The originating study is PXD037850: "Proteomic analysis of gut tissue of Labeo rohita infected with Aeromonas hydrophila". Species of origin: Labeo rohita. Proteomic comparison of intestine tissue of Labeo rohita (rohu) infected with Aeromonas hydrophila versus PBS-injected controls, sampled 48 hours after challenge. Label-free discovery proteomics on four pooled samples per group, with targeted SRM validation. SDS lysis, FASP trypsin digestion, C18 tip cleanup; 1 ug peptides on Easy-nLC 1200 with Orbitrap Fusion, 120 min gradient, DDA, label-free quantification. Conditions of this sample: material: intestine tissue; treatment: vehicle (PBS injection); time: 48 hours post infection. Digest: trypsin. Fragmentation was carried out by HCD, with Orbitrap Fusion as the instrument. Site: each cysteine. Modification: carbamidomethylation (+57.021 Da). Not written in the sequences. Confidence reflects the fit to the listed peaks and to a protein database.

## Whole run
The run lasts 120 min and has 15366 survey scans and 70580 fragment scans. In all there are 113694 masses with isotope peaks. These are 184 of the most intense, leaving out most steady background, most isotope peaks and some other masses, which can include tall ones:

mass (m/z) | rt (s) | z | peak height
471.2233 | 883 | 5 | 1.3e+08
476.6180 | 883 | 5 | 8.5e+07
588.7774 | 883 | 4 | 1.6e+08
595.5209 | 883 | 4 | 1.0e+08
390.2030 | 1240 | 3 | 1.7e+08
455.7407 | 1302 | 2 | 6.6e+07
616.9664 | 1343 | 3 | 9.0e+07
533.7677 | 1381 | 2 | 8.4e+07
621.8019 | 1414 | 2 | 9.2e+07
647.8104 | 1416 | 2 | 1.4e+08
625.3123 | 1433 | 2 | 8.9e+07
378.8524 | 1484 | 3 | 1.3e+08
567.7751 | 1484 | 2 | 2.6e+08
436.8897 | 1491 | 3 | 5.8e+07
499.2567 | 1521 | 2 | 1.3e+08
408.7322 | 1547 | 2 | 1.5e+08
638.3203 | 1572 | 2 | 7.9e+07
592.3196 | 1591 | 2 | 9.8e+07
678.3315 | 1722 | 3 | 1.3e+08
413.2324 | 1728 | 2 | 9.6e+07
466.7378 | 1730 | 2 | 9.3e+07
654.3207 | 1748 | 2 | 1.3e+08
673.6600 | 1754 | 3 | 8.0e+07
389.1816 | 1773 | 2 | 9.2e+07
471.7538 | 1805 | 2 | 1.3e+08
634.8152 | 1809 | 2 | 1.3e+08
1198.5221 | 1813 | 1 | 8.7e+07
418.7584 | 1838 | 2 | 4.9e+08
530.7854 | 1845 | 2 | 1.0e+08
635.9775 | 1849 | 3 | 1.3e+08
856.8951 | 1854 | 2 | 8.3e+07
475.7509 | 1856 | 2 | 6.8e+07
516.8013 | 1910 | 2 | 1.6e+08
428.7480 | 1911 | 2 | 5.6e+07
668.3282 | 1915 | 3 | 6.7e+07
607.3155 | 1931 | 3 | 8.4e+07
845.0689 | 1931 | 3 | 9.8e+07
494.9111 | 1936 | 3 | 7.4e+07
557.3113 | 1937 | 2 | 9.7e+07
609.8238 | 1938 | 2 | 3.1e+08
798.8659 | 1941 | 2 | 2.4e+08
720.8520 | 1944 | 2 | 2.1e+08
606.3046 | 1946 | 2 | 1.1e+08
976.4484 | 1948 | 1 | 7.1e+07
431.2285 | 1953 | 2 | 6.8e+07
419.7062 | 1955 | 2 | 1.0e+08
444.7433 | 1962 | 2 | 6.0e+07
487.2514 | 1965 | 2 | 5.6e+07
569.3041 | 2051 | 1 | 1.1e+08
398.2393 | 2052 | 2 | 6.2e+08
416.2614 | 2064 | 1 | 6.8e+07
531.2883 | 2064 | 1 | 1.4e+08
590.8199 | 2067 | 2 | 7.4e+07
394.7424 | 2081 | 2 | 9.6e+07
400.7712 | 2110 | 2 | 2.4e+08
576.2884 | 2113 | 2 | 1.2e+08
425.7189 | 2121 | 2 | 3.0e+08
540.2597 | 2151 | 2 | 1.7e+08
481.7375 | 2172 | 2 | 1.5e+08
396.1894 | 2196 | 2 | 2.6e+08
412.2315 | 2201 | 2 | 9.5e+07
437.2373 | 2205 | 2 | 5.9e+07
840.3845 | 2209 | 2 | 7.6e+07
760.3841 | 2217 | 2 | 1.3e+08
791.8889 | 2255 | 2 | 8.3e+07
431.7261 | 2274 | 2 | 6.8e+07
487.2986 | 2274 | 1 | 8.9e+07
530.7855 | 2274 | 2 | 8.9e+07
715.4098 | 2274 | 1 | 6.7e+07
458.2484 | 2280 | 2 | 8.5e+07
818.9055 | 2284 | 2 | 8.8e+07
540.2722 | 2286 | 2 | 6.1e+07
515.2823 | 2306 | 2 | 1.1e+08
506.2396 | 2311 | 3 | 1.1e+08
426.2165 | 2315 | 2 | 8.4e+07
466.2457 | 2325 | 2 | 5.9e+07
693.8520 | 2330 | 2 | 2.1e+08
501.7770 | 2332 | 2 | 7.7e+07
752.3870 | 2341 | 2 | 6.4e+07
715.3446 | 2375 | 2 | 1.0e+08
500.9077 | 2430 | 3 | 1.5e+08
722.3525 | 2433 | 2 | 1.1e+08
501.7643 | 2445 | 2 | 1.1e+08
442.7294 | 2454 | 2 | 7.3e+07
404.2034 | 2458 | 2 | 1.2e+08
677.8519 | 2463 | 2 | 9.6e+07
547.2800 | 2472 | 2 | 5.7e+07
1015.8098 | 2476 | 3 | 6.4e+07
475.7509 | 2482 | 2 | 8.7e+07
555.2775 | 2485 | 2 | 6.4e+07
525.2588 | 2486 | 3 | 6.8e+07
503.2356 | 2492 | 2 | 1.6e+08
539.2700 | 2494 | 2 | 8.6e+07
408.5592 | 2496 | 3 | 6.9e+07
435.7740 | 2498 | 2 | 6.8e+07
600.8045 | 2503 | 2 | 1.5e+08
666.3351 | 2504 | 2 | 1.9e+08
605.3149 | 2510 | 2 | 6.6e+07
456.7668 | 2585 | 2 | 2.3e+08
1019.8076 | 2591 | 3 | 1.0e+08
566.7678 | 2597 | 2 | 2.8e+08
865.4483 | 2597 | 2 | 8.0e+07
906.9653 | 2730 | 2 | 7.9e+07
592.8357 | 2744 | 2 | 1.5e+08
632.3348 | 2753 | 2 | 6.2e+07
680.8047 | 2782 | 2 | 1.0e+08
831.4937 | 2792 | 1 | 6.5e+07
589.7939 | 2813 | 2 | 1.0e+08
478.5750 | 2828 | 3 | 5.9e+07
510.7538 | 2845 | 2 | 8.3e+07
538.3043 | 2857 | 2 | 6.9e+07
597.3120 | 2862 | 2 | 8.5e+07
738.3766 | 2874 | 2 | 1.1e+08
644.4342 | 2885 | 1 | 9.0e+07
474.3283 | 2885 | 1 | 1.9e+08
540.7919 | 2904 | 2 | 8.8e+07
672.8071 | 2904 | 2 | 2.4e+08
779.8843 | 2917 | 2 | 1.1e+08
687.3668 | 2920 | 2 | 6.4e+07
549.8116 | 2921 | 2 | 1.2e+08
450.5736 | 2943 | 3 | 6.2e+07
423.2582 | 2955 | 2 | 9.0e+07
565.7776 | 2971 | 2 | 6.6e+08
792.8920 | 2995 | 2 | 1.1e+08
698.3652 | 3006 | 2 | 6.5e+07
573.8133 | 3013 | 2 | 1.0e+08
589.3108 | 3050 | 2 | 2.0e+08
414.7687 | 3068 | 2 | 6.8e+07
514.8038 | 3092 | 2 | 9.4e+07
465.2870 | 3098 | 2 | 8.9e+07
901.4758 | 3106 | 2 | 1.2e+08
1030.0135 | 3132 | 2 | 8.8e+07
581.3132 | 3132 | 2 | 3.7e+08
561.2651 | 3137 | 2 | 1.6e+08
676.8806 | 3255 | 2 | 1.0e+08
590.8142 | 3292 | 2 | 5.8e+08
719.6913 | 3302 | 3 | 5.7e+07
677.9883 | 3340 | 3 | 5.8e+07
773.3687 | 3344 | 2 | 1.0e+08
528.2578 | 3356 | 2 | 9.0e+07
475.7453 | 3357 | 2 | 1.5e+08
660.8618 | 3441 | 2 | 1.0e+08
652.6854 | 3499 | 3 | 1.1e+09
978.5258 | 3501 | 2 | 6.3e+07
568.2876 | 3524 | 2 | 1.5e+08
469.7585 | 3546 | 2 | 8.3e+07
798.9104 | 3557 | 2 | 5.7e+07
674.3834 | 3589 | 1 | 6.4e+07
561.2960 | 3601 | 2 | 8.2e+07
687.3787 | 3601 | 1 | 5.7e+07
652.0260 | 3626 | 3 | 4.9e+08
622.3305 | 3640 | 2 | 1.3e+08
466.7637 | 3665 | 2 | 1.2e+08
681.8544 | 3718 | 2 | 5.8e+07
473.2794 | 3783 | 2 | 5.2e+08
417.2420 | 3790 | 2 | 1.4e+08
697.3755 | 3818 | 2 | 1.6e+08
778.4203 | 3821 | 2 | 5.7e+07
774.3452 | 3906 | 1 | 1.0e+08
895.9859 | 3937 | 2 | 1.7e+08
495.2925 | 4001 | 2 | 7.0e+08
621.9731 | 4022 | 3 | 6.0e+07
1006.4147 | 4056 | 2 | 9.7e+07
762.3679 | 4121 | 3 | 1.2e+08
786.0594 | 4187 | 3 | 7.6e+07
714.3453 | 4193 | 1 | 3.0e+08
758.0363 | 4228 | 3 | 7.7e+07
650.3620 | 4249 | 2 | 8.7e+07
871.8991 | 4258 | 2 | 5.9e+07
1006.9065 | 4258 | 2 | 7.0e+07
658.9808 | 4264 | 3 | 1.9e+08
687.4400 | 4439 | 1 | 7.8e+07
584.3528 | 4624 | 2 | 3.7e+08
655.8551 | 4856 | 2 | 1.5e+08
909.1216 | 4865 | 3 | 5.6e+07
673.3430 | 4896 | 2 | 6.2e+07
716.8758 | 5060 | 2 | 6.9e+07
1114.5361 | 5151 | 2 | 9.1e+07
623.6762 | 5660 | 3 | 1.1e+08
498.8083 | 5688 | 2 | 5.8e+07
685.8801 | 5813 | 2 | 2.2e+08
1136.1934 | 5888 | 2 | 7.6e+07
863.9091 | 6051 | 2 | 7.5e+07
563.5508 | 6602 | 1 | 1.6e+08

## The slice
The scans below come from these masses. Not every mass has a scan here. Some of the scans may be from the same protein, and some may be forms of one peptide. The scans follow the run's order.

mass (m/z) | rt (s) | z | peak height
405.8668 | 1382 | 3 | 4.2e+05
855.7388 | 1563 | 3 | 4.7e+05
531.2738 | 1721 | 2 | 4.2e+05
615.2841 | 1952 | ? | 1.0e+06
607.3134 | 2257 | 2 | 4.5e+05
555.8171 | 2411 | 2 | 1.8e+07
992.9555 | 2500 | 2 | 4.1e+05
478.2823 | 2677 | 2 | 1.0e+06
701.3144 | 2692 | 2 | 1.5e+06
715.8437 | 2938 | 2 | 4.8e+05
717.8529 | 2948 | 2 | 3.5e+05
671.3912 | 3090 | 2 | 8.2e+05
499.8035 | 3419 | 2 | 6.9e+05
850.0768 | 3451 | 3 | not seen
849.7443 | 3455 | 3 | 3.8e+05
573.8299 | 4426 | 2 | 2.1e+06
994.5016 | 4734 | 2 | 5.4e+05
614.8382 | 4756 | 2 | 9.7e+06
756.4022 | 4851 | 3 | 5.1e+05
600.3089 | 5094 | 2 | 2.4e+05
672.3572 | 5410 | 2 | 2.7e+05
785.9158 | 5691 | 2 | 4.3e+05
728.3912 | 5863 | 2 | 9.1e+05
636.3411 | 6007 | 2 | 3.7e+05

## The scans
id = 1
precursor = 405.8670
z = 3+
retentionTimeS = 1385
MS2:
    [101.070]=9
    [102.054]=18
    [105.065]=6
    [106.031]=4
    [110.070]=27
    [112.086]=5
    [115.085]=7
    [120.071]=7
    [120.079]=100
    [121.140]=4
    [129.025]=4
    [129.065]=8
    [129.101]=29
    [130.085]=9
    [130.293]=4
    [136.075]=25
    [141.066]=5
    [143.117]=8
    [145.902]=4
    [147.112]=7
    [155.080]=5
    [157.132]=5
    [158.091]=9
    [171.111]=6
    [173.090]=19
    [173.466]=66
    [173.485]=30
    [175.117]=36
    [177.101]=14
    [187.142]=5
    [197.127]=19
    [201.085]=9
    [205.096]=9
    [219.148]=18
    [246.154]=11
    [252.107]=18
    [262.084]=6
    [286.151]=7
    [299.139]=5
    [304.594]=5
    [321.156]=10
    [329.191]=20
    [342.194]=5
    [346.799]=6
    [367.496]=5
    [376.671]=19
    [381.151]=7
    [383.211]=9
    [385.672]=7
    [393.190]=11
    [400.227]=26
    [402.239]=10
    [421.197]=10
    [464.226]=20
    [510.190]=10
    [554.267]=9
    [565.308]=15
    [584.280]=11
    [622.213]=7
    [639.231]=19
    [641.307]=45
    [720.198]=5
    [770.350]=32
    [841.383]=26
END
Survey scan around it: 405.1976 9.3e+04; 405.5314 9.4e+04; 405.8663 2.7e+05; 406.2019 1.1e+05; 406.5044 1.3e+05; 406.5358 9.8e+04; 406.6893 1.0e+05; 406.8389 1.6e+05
Fragment matches: 175.117 [y1], 246.154 [y2], 383.211 [y3], 584.280 [y5], 641.307 [y6], 321.156 [y6^2], 770.350 [y7], 385.672 [y7^2], 841.383 [y8], 421.197 [y8^2], 129.065 [b2], 158.091 [y1-17], 376.671 [y7-18^2], 101.070 [a2], 102.054 [Imm-E], 110.070 [Imm-H], 112.086 [Imm-R-17], 120.079 [Imm-F]
Top candidate: AGFVAEGSNHAR
Confidence: confident
Alternatives: nothing close
Source protein: Uridylate-specific endoribonuclease (ROHU_002963, A0A498MHW1)

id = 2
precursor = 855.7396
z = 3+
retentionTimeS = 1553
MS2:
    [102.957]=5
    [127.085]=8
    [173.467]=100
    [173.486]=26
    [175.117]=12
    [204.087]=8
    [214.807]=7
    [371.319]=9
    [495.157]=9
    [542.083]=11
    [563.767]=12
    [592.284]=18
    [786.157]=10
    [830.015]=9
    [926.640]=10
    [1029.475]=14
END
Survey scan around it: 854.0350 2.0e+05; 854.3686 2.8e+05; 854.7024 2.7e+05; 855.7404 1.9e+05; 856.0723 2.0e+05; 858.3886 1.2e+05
Fragment matches: none made
Top candidate: unassigned

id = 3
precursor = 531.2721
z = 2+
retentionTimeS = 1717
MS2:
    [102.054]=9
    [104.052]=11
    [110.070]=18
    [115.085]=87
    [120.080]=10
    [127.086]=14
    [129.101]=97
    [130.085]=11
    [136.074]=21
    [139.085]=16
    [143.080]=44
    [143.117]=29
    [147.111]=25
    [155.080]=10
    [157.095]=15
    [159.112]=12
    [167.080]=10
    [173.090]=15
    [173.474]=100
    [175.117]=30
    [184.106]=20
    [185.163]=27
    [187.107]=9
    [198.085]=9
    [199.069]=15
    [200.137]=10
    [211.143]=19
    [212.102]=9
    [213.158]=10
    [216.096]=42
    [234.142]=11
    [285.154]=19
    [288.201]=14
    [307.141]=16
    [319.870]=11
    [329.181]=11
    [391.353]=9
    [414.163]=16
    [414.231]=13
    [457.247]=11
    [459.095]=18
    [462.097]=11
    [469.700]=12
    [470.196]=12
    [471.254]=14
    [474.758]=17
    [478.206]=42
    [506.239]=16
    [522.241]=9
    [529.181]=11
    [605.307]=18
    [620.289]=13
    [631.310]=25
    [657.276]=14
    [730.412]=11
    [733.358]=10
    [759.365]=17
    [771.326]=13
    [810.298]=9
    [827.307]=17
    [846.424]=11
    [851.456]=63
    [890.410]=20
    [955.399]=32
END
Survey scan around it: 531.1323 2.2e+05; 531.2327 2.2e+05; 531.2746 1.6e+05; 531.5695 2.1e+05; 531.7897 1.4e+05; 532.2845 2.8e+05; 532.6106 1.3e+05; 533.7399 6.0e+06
Fragment matches: 147.111 [y1], 307.141 [y2], 506.239 [y4], 605.307 [y5], 733.358 [y6], 216.096 [b2], 329.181 [b3], 457.247 [b4], 129.101 [y1-18], 130.085 [y1-17], 198.085 [b2-18], 199.069 [b2-17]
Top candidate: TNLQVAQCK
Confidence: fairly confident
Alternatives: nothing close
Source protein: Diablo mitochondrial-like isoform X1 (ROHU_034231, A0A498LDV1)

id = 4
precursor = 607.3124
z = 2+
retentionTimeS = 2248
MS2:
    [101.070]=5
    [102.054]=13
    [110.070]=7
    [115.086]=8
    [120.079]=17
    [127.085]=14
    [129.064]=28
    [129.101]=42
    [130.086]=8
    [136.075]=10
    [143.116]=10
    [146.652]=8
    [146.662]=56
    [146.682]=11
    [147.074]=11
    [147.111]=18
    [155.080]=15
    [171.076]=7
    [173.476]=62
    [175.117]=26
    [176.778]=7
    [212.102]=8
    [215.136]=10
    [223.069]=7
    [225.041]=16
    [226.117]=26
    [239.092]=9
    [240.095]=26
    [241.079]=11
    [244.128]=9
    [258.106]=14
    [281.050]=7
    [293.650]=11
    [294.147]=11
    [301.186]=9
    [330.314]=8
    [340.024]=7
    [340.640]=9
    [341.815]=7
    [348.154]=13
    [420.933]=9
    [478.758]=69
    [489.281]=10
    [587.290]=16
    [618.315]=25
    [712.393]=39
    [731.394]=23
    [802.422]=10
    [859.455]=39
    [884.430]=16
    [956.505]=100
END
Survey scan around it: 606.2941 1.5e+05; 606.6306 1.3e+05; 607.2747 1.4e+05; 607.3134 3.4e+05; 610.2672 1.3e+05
Fragment matches: 175.117 [y1], 618.315 [y5], 731.394 [y6], 859.455 [y8], 956.505 [y9], 478.758 [y9^2], 258.106 [b2], 240.095 [b2-18], 241.079 [b2-17], 102.054 [a1], 226.117 [int PGA], 101.070 [Imm-Q]
Top candidate: EQPGALEVSQR
Confidence: confident
Alternatives: nothing close
Source protein: Trimeric intracellular cation channel type B (ROHU_025970, A0A498LQX5)

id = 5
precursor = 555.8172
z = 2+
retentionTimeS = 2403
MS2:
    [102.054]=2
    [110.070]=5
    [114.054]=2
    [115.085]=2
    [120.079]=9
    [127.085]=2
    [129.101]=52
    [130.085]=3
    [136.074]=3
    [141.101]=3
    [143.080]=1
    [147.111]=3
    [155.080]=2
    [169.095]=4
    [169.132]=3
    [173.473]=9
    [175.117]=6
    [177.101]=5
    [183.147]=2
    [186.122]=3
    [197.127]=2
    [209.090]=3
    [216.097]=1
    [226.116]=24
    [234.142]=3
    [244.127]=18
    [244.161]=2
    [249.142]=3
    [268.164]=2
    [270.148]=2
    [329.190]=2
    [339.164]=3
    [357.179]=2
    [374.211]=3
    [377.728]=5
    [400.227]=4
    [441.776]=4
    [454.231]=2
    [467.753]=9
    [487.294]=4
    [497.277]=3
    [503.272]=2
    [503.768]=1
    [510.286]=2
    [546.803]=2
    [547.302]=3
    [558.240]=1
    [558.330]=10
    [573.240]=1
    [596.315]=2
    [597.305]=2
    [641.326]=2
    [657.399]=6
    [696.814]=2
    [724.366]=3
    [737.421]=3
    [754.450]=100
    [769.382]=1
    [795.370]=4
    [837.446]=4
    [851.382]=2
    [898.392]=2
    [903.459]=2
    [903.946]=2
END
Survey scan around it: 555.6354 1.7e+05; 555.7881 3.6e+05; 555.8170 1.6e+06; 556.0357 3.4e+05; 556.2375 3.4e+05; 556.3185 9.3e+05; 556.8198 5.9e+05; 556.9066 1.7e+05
Fragment matches: 175.117 [y1], 374.211 [y3], 487.294 [y4], 558.330 [y5], 657.399 [y6], 754.450 [y7], 377.728 [y7^2], 441.776 [y8^2], 114.054 [b1], 339.164 [b3-18], 546.803 [precursor-18^2], 547.302 [precursor-17^2], 169.132 [int PV-28], 197.127 [int PV], 244.127 [int DK], 268.164 [int PVA]
Top candidate: (ac)-ADKPVALAQR
Confidence: confident
Alternatives: nothing close
Source protein: ATP synthase subunit mitochondrial-like protein (ROHU_013509, A0A498M8D4)

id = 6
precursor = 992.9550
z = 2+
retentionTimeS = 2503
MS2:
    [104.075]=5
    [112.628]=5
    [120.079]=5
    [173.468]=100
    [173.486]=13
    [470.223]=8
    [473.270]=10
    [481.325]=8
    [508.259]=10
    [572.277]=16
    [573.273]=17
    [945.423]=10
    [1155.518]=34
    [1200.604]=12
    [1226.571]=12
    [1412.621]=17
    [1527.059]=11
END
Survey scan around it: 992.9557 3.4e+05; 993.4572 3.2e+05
Fragment matches: 572.277 [y5], 1155.518 [y11], 1226.571 [y12], 1412.621 [y14], 573.273 [b5]
Top candidate: MLEQAGEAPESQAAPGNER
Confidence: tentative
Alternatives: nothing close
Source protein: Secretogranin-2 (H4Q32_004485, A0ABQ8MYG3), if the peptide is right

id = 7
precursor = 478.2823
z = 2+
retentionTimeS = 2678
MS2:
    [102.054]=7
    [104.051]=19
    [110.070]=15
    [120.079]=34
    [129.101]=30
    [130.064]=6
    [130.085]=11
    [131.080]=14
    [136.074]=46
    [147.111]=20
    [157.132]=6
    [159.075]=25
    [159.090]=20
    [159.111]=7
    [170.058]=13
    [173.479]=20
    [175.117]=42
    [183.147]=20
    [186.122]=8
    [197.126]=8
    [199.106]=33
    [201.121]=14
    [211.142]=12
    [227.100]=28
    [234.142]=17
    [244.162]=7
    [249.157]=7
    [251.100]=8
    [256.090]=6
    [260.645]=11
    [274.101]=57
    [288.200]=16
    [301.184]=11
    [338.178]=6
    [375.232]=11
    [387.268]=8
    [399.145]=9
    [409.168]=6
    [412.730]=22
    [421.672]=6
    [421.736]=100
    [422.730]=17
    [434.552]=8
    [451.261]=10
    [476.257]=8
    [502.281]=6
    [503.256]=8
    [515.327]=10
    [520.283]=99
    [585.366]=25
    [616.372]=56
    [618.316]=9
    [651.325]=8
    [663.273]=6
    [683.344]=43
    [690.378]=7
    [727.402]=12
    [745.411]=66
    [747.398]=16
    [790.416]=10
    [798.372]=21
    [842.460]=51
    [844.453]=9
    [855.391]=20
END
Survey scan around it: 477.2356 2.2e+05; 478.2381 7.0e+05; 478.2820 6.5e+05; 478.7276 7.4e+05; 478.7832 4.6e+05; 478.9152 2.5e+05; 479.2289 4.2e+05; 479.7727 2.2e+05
Fragment matches: 175.117 [y1], 387.268 [y3], 515.327 [y4], 616.372 [y5], 745.411 [y6], 842.460 [y7], 421.736 [y7^2], 211.142 [b2], 727.402 [y6-18], 412.730 [y7-18^2], 183.147 [a2], 102.054 [Imm-E]
Top candidate: LPETQLVR
Confidence: confident
Alternatives: nothing close
Source protein: Secretogranin-2 (H4Q32_004485, A0ABQ8MYG3)
Further peaks fit a co-eluting peptide: TGDYPTFR [z=2] - 159.075 [b2], 274.101 [b3], 520.283 [y4], 683.344 [y5], 798.372 [y6], 855.391 [y7]

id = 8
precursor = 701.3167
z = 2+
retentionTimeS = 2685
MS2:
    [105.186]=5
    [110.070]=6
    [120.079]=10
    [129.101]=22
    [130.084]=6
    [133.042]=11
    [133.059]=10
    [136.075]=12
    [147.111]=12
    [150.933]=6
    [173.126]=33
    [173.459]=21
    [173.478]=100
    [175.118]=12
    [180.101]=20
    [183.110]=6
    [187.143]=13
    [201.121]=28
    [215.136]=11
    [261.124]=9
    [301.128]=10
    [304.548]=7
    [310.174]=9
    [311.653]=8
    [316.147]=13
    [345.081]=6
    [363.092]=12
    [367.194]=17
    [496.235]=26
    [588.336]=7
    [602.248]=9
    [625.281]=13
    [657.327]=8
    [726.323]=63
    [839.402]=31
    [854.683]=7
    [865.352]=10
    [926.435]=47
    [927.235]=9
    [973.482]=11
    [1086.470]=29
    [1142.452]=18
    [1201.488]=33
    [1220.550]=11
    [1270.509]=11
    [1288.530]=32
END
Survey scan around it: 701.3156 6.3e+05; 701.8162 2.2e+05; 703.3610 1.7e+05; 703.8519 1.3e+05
Fragment matches: 147.111 [y1], 310.174 [y2], 367.194 [y3], 496.235 [y4], 625.281 [y5], 726.323 [y6], 839.402 [y7], 926.435 [y8], 1086.470 [y9], 1201.488 [y10], 1288.530 [y11], 201.121 [b2], 316.147 [b3], 129.101 [y1-18], 130.084 [y1-17], 1270.509 [y11-18], 183.110 [b2-18], 173.126 [a2], 187.143 [int IT-28], 215.136 [int IT], 345.081 [int SDC-18], 363.092 [int SDC], 133.042 [Imm-C(cam)], 136.075 [Imm-Y]
Top candidate: LSDCSITEEGYK
Confidence: confident
Alternatives: nothing close
Source protein: Ribonuclease inhibitor (H4Q32_024830, A0ABQ8LJF4)

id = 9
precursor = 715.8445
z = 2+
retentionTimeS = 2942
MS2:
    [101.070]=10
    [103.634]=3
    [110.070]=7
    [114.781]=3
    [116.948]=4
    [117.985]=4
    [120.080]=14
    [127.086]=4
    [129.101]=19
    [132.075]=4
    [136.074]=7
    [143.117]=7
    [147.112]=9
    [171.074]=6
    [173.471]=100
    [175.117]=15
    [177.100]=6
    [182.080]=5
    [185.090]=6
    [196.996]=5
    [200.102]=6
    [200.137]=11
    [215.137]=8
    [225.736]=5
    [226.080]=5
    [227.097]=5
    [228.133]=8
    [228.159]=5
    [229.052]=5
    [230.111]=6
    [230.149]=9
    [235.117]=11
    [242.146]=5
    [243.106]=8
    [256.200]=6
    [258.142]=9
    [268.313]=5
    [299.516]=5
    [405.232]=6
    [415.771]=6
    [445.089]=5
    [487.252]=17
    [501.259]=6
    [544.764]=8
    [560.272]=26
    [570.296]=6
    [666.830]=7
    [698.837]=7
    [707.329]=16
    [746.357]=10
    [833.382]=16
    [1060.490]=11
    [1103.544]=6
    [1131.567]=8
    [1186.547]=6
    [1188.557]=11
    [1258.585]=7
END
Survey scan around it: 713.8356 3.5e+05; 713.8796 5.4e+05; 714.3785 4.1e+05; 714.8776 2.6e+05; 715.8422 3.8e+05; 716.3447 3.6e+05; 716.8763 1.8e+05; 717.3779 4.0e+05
Fragment matches: 175.117 [y1], 560.272 [y5], 746.357 [y6], 833.382 [y7], 1060.490 [y9], 1188.557 [y11], 243.106 [b2], 226.080 [b2-17], 707.329 [precursor-17^2], 101.070 [Imm-Q]
Top candidate: NQGANISWPSSNR
Confidence: confident
Alternatives: nothing close
Source protein: CYRIA/CYRIB Rac1 binding domain-containing protein (H4Q32_012237, A0ABQ8MLE0)

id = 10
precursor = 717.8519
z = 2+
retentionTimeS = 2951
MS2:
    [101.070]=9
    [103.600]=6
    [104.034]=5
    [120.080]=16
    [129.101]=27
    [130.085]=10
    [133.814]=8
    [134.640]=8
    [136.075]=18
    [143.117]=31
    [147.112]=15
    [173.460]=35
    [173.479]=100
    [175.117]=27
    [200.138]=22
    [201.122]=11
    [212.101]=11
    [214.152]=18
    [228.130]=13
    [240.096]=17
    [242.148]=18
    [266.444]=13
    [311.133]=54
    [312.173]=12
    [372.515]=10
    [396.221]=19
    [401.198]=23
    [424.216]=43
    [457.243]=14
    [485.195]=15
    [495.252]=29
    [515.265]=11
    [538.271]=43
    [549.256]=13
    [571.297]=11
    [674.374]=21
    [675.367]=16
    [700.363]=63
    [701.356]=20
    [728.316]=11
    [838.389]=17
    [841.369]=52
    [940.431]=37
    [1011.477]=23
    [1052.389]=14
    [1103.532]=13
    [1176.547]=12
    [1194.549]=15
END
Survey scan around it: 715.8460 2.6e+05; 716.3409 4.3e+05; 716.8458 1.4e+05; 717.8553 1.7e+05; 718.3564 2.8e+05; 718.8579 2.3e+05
Fragment matches: 175.117 [y1], 312.173 [y2], 538.271 [y4], 841.369 [y7], 940.431 [y8], 1011.477 [y9], 240.096 [b2], 311.133 [b3], 424.216 [b4], 495.252 [b5], 212.101 [a2], 396.221 [a4], 101.070 [Imm-Q]
Top candidate: (pyro)-QQALAVSTDPEHR
Confidence: confident
Alternatives: nothing close
Source protein: Beta'-coat protein (H4Q32_004344, A0ABQ8MYU9)

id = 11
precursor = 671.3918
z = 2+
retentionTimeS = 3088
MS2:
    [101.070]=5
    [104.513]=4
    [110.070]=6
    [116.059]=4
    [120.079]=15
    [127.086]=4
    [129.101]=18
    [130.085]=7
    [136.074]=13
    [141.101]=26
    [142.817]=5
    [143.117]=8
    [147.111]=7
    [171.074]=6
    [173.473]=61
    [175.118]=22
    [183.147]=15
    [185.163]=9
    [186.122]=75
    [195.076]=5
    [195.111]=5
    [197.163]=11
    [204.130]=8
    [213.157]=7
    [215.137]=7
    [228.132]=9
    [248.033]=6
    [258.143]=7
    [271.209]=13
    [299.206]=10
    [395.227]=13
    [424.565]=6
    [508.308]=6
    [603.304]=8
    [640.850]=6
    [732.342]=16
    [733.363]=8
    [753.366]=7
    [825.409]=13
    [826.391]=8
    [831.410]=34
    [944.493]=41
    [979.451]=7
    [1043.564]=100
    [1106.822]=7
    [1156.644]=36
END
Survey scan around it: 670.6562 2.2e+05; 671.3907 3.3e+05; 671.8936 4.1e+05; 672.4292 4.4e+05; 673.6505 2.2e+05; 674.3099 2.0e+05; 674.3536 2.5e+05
Fragment matches: none made
Top candidate: unknown

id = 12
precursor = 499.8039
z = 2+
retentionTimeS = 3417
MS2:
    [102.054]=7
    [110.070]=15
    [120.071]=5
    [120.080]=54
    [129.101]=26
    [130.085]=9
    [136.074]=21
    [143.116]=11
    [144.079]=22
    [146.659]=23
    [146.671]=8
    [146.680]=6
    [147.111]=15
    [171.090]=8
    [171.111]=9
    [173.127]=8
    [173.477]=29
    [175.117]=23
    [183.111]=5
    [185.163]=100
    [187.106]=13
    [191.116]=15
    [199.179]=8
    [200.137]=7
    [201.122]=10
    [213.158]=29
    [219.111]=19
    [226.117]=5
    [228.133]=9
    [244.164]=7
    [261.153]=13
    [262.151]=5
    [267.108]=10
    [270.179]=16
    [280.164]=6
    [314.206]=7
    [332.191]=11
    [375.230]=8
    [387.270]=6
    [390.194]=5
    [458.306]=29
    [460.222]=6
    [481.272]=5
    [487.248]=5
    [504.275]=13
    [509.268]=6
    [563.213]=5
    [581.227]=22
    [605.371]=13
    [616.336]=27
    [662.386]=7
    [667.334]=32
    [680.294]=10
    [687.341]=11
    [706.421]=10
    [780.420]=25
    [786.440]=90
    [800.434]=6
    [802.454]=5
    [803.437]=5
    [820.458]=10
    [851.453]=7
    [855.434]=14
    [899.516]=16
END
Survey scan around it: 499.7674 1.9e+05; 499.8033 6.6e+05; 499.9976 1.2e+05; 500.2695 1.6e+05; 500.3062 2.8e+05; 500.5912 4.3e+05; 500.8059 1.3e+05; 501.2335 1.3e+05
Fragment matches: 147.111 [y1], 261.153 [y2], 332.191 [y3], 280.164 [y5^2], 616.336 [y6], 786.440 [y8], 899.516 [y9], 213.158 [b2], 270.179 [b3], 129.101 [y1-18], 130.085 [y1-17], 185.163 [a2], 228.133 [int GLG]
Top candidate: VLGLGNLANK
Confidence: confident
Alternatives: nothing close
Source protein: Secretogranin-2 (H4Q32_004485, A0ABQ8MYG3)

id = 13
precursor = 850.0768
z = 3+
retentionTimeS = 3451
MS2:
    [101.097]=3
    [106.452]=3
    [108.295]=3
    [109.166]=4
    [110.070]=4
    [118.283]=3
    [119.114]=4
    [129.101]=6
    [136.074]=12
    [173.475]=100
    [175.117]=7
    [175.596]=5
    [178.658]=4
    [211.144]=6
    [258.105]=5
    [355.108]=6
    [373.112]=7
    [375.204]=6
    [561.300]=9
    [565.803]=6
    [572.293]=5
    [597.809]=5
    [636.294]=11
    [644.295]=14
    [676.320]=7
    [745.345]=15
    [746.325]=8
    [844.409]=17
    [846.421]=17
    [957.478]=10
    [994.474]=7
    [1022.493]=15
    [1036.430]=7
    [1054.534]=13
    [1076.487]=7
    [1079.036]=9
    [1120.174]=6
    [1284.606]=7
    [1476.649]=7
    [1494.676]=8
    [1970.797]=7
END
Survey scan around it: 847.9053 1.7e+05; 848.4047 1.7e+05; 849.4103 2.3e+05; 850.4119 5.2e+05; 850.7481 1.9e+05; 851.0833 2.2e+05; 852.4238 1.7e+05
Fragment matches: 175.117 [y1], 644.295 [y5], 745.345 [y6], 844.409 [y7], 957.478 [y8], 1054.534 [y9], 1022.493 [y18^2], 1079.036 [y19^2], 373.112 [b3-18], 1476.649 [b13-17], 136.074 [Imm-Y]
Top candidate: ETCLGQTRPATDYPLVTPNEER selected as M+1
Confidence: fairly confident
Alternatives: nothing close
Source protein: Beta'-coat protein (H4Q32_004344, A0ABQ8MYU9)

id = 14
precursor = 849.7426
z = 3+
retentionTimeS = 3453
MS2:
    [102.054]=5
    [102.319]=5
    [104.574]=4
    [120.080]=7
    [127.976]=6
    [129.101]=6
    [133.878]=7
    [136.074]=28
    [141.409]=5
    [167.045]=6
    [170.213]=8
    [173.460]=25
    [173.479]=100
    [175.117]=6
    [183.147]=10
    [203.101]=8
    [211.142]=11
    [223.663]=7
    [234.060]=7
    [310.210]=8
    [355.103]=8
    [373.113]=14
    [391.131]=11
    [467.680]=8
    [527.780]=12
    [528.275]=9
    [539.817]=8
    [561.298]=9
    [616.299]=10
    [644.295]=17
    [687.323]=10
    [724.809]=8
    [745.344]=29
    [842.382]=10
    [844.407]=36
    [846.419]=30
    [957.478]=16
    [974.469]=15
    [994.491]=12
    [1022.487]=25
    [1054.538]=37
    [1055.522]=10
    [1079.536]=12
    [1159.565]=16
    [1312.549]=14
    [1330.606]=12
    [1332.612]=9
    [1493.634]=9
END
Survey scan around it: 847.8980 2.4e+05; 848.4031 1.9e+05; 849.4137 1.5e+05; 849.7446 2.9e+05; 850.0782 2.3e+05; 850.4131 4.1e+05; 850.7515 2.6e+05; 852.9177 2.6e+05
Fragment matches: 175.117 [y1], 644.295 [y5], 745.344 [y6], 844.407 [y7], 957.478 [y8], 1054.538 [y9], 527.780 [y9^2], 1332.612 [y11], 1022.487 [y18^2], 391.131 [b3], 1330.606 [b12], 1493.634 [b13], 373.113 [b3-18], 102.054 [a1], 203.101 [a2], 310.210 [int PLV], 136.074 [Imm-Y]
Top candidate: ETCLGQTRPATDYPLVTPNEER
Confidence: fairly confident
Alternatives: nothing close
Source protein: Beta'-coat protein (H4Q32_004344, A0ABQ8MYU9)

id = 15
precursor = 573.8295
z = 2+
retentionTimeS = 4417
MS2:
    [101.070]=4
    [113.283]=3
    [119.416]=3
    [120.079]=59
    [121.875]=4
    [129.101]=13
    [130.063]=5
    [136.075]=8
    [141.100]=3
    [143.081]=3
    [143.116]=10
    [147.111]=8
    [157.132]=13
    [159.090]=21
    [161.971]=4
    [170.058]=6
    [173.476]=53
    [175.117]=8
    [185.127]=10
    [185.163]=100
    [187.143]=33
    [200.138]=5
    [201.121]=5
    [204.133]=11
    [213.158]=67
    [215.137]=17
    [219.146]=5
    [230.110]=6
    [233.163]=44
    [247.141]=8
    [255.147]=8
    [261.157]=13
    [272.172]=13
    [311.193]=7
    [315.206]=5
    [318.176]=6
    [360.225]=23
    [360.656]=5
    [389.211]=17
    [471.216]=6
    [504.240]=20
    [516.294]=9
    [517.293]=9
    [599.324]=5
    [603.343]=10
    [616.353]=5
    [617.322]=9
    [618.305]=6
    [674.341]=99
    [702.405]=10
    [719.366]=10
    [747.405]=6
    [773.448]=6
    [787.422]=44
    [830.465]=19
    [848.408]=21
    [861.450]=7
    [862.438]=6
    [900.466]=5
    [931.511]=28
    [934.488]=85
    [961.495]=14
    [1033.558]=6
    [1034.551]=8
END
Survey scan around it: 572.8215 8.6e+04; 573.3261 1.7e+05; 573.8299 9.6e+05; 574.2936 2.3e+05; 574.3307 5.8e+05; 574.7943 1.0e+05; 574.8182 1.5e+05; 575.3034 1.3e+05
Fragment matches: 147.111 [y1], 204.133 [y2], 389.211 [y4], 504.240 [y5], 617.322 [y6], 674.341 [y7], 787.422 [y8], 934.488 [y9], 1033.558 [y10], 213.158 [b2], 360.225 [b3], 129.101 [y1-18], 185.163 [a2], 219.146 [int VF-28], 233.163 [int FL-28], 247.141 [int VF], 261.157 [int FL], 318.176 [int FLG], 120.079 [Imm-F]
Top candidate: LVFLGLDNAGK
Confidence: fairly confident
Alternatives: IVFLGLDNAGK, doubtful
The sequence fits with Ile and with Leu.
Source protein: inorganic diphosphatase (H4Q32_009301, A0ABQ8M6Q2)

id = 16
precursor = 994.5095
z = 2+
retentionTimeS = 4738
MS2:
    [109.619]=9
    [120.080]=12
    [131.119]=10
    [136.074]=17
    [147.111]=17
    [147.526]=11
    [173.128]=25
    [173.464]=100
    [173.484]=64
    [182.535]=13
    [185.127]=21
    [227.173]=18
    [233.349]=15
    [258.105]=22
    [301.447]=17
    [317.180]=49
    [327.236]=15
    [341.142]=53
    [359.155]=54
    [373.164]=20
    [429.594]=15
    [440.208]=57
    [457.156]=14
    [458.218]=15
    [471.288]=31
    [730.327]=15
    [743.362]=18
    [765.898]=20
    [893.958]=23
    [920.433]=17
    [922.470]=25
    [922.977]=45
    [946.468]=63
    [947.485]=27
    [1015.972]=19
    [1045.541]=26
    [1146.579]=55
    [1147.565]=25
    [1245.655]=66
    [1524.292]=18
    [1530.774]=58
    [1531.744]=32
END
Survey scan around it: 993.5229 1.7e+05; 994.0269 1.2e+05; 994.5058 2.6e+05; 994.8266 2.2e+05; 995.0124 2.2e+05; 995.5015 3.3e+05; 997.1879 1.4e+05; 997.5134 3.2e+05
Fragment matches: 147.111 [y1], 946.468 [y8], 1045.541 [y9], 1146.579 [y10], 1245.655 [y11], 1530.774 [y14], 765.898 [y14^2], 258.105 [b2], 359.155 [b3], 458.218 [b4], 743.362 [b7], 341.142 [b3-18], 440.208 [b4-18]
Top candidate: (carb)-DVTVGDIVTVGECRPLSK
Confidence: tentative
Alternatives: nothing close
Source protein: Small ribosomal subunit protein uS17 (ROHU_013475, A0A498L9A3), if the peptide is right

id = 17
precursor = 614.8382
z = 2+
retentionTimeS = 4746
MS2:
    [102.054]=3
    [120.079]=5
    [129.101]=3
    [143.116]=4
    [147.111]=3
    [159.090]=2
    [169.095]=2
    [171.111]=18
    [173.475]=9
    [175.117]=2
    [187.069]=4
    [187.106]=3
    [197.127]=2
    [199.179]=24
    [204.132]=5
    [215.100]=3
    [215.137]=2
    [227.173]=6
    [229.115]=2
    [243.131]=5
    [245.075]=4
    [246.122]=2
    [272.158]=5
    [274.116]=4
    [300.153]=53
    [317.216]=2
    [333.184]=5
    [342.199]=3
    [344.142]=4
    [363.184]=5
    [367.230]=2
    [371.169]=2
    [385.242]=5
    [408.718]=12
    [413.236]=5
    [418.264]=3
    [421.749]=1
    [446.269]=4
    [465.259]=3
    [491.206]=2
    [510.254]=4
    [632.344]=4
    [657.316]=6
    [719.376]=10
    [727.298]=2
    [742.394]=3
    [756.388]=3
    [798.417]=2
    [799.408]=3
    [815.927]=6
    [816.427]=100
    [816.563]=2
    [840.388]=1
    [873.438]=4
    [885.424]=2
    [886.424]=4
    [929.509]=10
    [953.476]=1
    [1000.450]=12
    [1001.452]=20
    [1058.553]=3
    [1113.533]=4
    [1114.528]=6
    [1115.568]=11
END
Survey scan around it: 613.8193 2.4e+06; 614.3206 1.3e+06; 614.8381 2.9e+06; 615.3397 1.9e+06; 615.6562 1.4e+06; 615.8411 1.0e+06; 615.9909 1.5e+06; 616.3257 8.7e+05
Fragment matches: 175.117 [y1], 333.184 [y3], 446.269 [y4], 632.344 [y5], 719.376 [y6], 816.427 [y7], 408.718 [y7^2], 929.509 [y8], 465.259 [y8^2], 1058.553 [y9], 1115.568 [y10], 171.111 [b2], 300.153 [b3], 413.236 [b4], 798.417 [y7-18], 799.408 [y7-17], 143.116 [a2], 272.158 [a3], 385.242 [a4], 187.069 [int GE], 215.137 [int EL-28], 243.131 [int EL], 246.122 [int SW-28], 274.116 [int SW], 371.169 [int PSW], 102.054 [Imm-E], 159.090 [Imm-W]
Top candidate: LGELPSWLGTR
Confidence: confident
Alternatives: nothing close
Source protein: ATP synthase subunit mitochondrial-like protein (ROHU_013509, A0A498M8D4)

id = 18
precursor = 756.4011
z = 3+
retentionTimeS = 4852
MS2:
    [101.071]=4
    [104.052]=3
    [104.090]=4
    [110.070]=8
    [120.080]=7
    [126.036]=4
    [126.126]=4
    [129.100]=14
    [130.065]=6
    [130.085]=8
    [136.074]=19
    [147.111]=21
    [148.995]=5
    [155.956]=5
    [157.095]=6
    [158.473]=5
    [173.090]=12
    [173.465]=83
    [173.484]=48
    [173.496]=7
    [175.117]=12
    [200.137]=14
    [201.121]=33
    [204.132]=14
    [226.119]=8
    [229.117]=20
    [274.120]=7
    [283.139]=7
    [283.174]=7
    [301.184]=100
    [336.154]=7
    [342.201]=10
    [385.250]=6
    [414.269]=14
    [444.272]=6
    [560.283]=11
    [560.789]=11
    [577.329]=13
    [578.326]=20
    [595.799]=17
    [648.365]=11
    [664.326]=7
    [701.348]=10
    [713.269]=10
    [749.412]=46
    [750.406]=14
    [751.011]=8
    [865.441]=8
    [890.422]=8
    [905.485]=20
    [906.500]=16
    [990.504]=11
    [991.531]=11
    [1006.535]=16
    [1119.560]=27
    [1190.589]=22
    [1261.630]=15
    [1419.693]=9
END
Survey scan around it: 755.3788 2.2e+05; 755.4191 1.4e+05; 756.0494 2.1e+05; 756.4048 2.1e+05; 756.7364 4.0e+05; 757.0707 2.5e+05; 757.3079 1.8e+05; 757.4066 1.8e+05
Fragment matches: 147.111 [y1], 204.132 [y2], 301.184 [y3], 414.269 [y4], 577.329 [y5], 648.365 [y6], 749.412 [y7], 229.117 [b2], 342.201 [b3], 578.326 [b5], 1119.560 [b10], 560.283 [b10^2], 1190.589 [b11], 595.799 [b11^2], 1261.630 [b12], 1419.693 [b14], 129.100 [y1-18], 130.085 [y1-17], 283.174 [y3-18], 701.348 [b14-18^2], 201.121 [a2], 157.095 [int GV], 173.090 [int AT], 336.154 [int TAY], 110.070 [Imm-H], 136.074 [Imm-Y], 560.789 [b10^2 iso1]
Top candidate: DLLVHPVTDEAATGVTAYLPGK
Confidence: confident
Alternatives: nothing close
Source protein: Neutral alpha-glucosidase AB (H4Q32_002189, A0ABQ8MMK3)

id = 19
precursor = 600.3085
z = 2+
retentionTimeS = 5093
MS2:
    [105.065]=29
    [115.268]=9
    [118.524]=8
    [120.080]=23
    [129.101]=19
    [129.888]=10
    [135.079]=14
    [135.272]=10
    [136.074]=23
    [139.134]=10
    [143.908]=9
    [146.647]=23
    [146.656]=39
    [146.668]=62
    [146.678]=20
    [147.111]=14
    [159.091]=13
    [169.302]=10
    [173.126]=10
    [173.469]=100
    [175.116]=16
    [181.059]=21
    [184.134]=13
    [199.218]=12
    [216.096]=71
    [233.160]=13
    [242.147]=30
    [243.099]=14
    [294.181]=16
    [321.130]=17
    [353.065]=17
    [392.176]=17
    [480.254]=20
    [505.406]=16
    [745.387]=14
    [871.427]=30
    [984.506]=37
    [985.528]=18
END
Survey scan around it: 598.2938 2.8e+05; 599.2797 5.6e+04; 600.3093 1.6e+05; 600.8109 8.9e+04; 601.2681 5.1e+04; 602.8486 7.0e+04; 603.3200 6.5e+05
Fragment matches: 147.111 [y1], 294.181 [y2], 480.254 [y3], 871.427 [y6], 984.506 [y7], 216.096 [b2], 129.101 [y1-18], 392.176 [int LYD], 120.080 [Imm-F], 136.074 [Imm-Y], 159.091 [Imm-W]
Top candidate: SQLYDIWFK
Confidence: confident
Alternatives: nothing close
Source protein: Uridylate-specific endoribonuclease (ROHU_002963, A0A498MHW1)

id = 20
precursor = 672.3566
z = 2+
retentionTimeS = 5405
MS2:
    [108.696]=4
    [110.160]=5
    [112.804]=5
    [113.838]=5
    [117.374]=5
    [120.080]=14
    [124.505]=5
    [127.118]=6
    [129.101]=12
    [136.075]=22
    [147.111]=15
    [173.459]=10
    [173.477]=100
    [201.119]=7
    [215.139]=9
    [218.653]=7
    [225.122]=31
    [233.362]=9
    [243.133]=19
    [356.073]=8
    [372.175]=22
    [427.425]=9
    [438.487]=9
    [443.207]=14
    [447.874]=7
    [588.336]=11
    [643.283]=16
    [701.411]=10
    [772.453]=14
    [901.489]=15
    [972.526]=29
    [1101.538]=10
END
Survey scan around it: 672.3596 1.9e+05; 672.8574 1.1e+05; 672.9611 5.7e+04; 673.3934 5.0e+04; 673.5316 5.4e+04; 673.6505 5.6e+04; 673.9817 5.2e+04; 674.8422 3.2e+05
Fragment matches: 147.111 [y1], 588.336 [y5], 701.411 [y6], 772.453 [y7], 901.489 [y8], 972.526 [y9], 243.133 [b2], 372.175 [b3], 443.207 [b4], 643.283 [b6], 129.101 [y1-18], 201.119 [y2-17], 225.122 [b2-18], 215.139 [a2]
Top candidate: (ac)-SIEAEALLQEAK
Confidence: confident
Alternatives: nothing close
Source protein: Cytokine receptor-like factor 3 (ROHU_015849, A0A498NIK4)

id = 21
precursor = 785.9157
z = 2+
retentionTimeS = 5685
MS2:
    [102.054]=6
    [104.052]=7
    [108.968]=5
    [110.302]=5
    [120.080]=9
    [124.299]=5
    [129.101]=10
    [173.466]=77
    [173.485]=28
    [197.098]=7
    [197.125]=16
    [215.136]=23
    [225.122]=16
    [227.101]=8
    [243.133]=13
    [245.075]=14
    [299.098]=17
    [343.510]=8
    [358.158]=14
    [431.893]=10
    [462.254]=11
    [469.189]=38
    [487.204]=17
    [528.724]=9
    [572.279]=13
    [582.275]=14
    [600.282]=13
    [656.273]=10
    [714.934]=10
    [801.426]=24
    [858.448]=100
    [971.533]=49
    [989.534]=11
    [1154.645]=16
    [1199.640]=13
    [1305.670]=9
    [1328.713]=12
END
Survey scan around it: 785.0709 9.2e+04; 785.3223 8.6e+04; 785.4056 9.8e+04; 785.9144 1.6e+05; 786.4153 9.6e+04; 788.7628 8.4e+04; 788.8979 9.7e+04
Fragment matches: 462.254 [y4], 801.426 [y7], 858.448 [y8], 971.533 [y9], 1199.640 [y11], 243.133 [b2], 487.204 [b4], 600.282 [b5], 129.101 [y1-18], 225.122 [b2-18], 469.189 [b4-18], 582.275 [b5-18], 102.054 [a1], 215.136 [a2], 245.075 [int ED], 358.158 [int LED]
Top candidate: ELEDLLGPLEESVK
Confidence: confident
Alternatives: nothing close
Source protein: DNA helicase (ROHU_006033, A0A498MZL0)

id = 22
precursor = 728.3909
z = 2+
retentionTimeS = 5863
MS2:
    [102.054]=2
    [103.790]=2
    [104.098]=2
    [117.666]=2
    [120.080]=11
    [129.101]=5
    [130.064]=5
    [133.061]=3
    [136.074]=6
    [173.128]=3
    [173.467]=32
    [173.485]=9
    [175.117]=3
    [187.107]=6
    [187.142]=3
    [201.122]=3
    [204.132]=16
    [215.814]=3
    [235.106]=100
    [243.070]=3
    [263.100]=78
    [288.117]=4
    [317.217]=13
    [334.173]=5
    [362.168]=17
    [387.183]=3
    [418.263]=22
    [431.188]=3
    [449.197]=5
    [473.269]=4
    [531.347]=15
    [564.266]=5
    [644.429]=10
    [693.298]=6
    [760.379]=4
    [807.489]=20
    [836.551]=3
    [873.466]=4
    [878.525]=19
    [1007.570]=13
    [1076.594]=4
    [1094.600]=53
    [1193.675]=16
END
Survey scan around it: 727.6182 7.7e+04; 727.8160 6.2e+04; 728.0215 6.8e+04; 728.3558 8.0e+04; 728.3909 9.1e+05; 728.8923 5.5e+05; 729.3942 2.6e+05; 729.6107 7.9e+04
Fragment matches: 204.132 [y2], 317.217 [y3], 418.263 [y4], 531.347 [y5], 644.429 [y6], 807.489 [y7], 878.525 [y8], 1007.570 [y9], 1094.600 [y10], 1193.675 [y11], 263.100 [b2], 362.168 [b3], 449.197 [b4], 129.101 [y1-18], 187.107 [y2-17], 1076.594 [y10-18], 431.188 [b4-18], 235.106 [a2], 334.173 [a3], 288.117 [int SEA], 387.183 [int VSEA], 102.054 [Imm-E], 120.080 [Imm-F], 136.074 [Imm-Y]
Top candidate: DFVSEAYLLTLGK
Confidence: confident
Alternatives: nothing close
Source protein: CYRIA/CYRIB Rac1 binding domain-containing protein (H4Q32_012237, A0ABQ8MLE0)

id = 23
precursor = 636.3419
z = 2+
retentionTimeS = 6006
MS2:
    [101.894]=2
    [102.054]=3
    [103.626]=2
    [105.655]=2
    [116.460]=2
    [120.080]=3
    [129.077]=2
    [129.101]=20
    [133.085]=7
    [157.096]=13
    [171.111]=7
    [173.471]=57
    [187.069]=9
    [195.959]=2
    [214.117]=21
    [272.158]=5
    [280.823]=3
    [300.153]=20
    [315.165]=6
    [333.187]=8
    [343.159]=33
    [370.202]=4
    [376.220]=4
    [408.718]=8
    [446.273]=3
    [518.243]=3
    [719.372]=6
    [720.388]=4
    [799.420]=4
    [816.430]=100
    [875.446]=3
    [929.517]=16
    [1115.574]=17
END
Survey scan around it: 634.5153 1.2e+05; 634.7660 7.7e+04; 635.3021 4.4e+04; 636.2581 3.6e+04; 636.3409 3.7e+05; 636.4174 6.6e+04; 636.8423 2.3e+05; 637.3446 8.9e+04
Against scan 17, this peptide measures about 43.01 Da heavier. Shared peaks include scan 17's y3, y4, y6, y7, y7^2, y8 and y10. Moved by the same mass: scan 17's b2 to 214.117, b3 to 343.159.
Fragment matches: 333.187 [y3], 446.273 [y4], 719.372 [y6], 816.430 [y7], 408.718 [y7^2], 929.517 [y8], 1115.574 [y10], 157.096 [b1], 214.117 [b2], 343.159 [b3], 129.101 [a1], 315.165 [a3], 171.111 [int LG], 187.069 [int GE], 272.158 [int LGT], 300.153 [int GEL], 102.054 [Imm-E]
Top candidate: (carb)-LGELPSWLGTR
Confidence: fairly confident
Alternatives: nothing close
Source protein: ATP synthase subunit mitochondrial-like protein (ROHU_013509, A0A498M8D4)

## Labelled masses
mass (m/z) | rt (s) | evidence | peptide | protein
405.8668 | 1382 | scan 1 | AGFVAEGSNHAR | Uridylate-specific endoribonuclease (A0A498MHW1)
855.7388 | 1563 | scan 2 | unknown | -
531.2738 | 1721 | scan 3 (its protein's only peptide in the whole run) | TNLQVAQCK | Diablo mitochondrial-like isoform X1 (A0A498LDV1) (rests on one peptide)
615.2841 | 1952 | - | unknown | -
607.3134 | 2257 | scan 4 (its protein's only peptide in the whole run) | EQPGALEVSQR | Trimeric intracellular cation channel type B (A0A498LQX5) (rests on one peptide)
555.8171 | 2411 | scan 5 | (ac)-ADKPVALAQR | ATP synthase subunit mitochondrial-like protein (A0A498M8D4)
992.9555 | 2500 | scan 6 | MLEQAGEAPESQAAPGNER (uncertain) | Secretogranin-2 (A0ABQ8MYG3), if the peptide is right
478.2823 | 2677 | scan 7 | LPETQLVR | Secretogranin-2 (A0ABQ8MYG3)
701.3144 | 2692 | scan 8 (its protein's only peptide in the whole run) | LSDCSITEEGYK | Ribonuclease inhibitor (A0ABQ8LJF4) (rests on one peptide)
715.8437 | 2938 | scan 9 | NQGANISWPSSNR | CYRIA/CYRIB Rac1 binding domain-containing protein (A0ABQ8MLE0)
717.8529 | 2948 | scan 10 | (pyro)-QQALAVSTDPEHR | Beta'-coat protein (A0ABQ8MYU9)
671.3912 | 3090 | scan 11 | unknown | -
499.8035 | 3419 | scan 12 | VLGLGNLANK | Secretogranin-2 (A0ABQ8MYG3)
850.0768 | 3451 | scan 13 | ETCLGQTRPATDYPLVTPNEER selected as M+1 | Beta'-coat protein (A0ABQ8MYU9)
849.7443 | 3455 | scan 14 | ETCLGQTRPATDYPLVTPNEER | Beta'-coat protein (A0ABQ8MYU9)
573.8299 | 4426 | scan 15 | LVFLGLDNAGK | inorganic diphosphatase (A0ABQ8M6Q2)
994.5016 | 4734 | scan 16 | (carb)-DVTVGDIVTVGECRPLSK (only a guess) | Small ribosomal subunit protein uS17 (A0A498L9A3), if the peptide is right
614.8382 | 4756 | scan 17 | LGELPSWLGTR | ATP synthase subunit mitochondrial-like protein (A0A498M8D4)
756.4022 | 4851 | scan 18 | DLLVHPVTDEAATGVTAYLPGK | Neutral alpha-glucosidase AB (A0ABQ8MMK3)
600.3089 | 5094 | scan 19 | SQLYDIWFK | Uridylate-specific endoribonuclease (A0A498MHW1)
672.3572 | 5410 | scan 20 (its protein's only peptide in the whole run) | (ac)-SIEAEALLQEAK | Cytokine receptor-like factor 3 (A0A498NIK4) (rests on one peptide)
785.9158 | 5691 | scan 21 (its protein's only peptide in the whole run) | ELEDLLGPLEESVK | DNA helicase (A0A498MZL0) (rests on one peptide)
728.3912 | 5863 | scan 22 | DFVSEAYLLTLGK | CYRIA/CYRIB Rac1 binding domain-containing protein (A0ABQ8MLE0)
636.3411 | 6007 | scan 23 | (carb)-LGELPSWLGTR | ATP synthase subunit mitochondrial-like protein (A0A498M8D4)

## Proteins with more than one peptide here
- Scans 1 and 19: 2 peptides of Uridylate-specific endoribonuclease (ROHU_002963, A0A498MHW1). These scans cover residues 40-51 and 136-144 of its 290 residues.
- Scans 5, 17 and 23: 2 peptides of ATP synthase subunit mitochondrial-like protein (ROHU_013509, A0A498M8D4). These scans cover residues 2-11 and 18-28 of its 89 residues.
- Scans 7 and 12: 2 peptides of Secretogranin-2 (H4Q32_004485, A0ABQ8MYG3). These scans cover residues 370-377 and 416-425 of its 585 residues. Scan 6 may belong here too.
- Scans 9 and 22: 2 peptides of CYRIA/CYRIB Rac1 binding domain-containing protein (H4Q32_012237, A0ABQ8MLE0). These scans cover residues 151-163 and 755-767 of its 921 residues.
- Scans 10, 13 and 14: 2 peptides of Beta'-coat protein (H4Q32_004344, A0ABQ8MYU9). These scans cover residues 749-761 and 930-951 of its 1060 residues.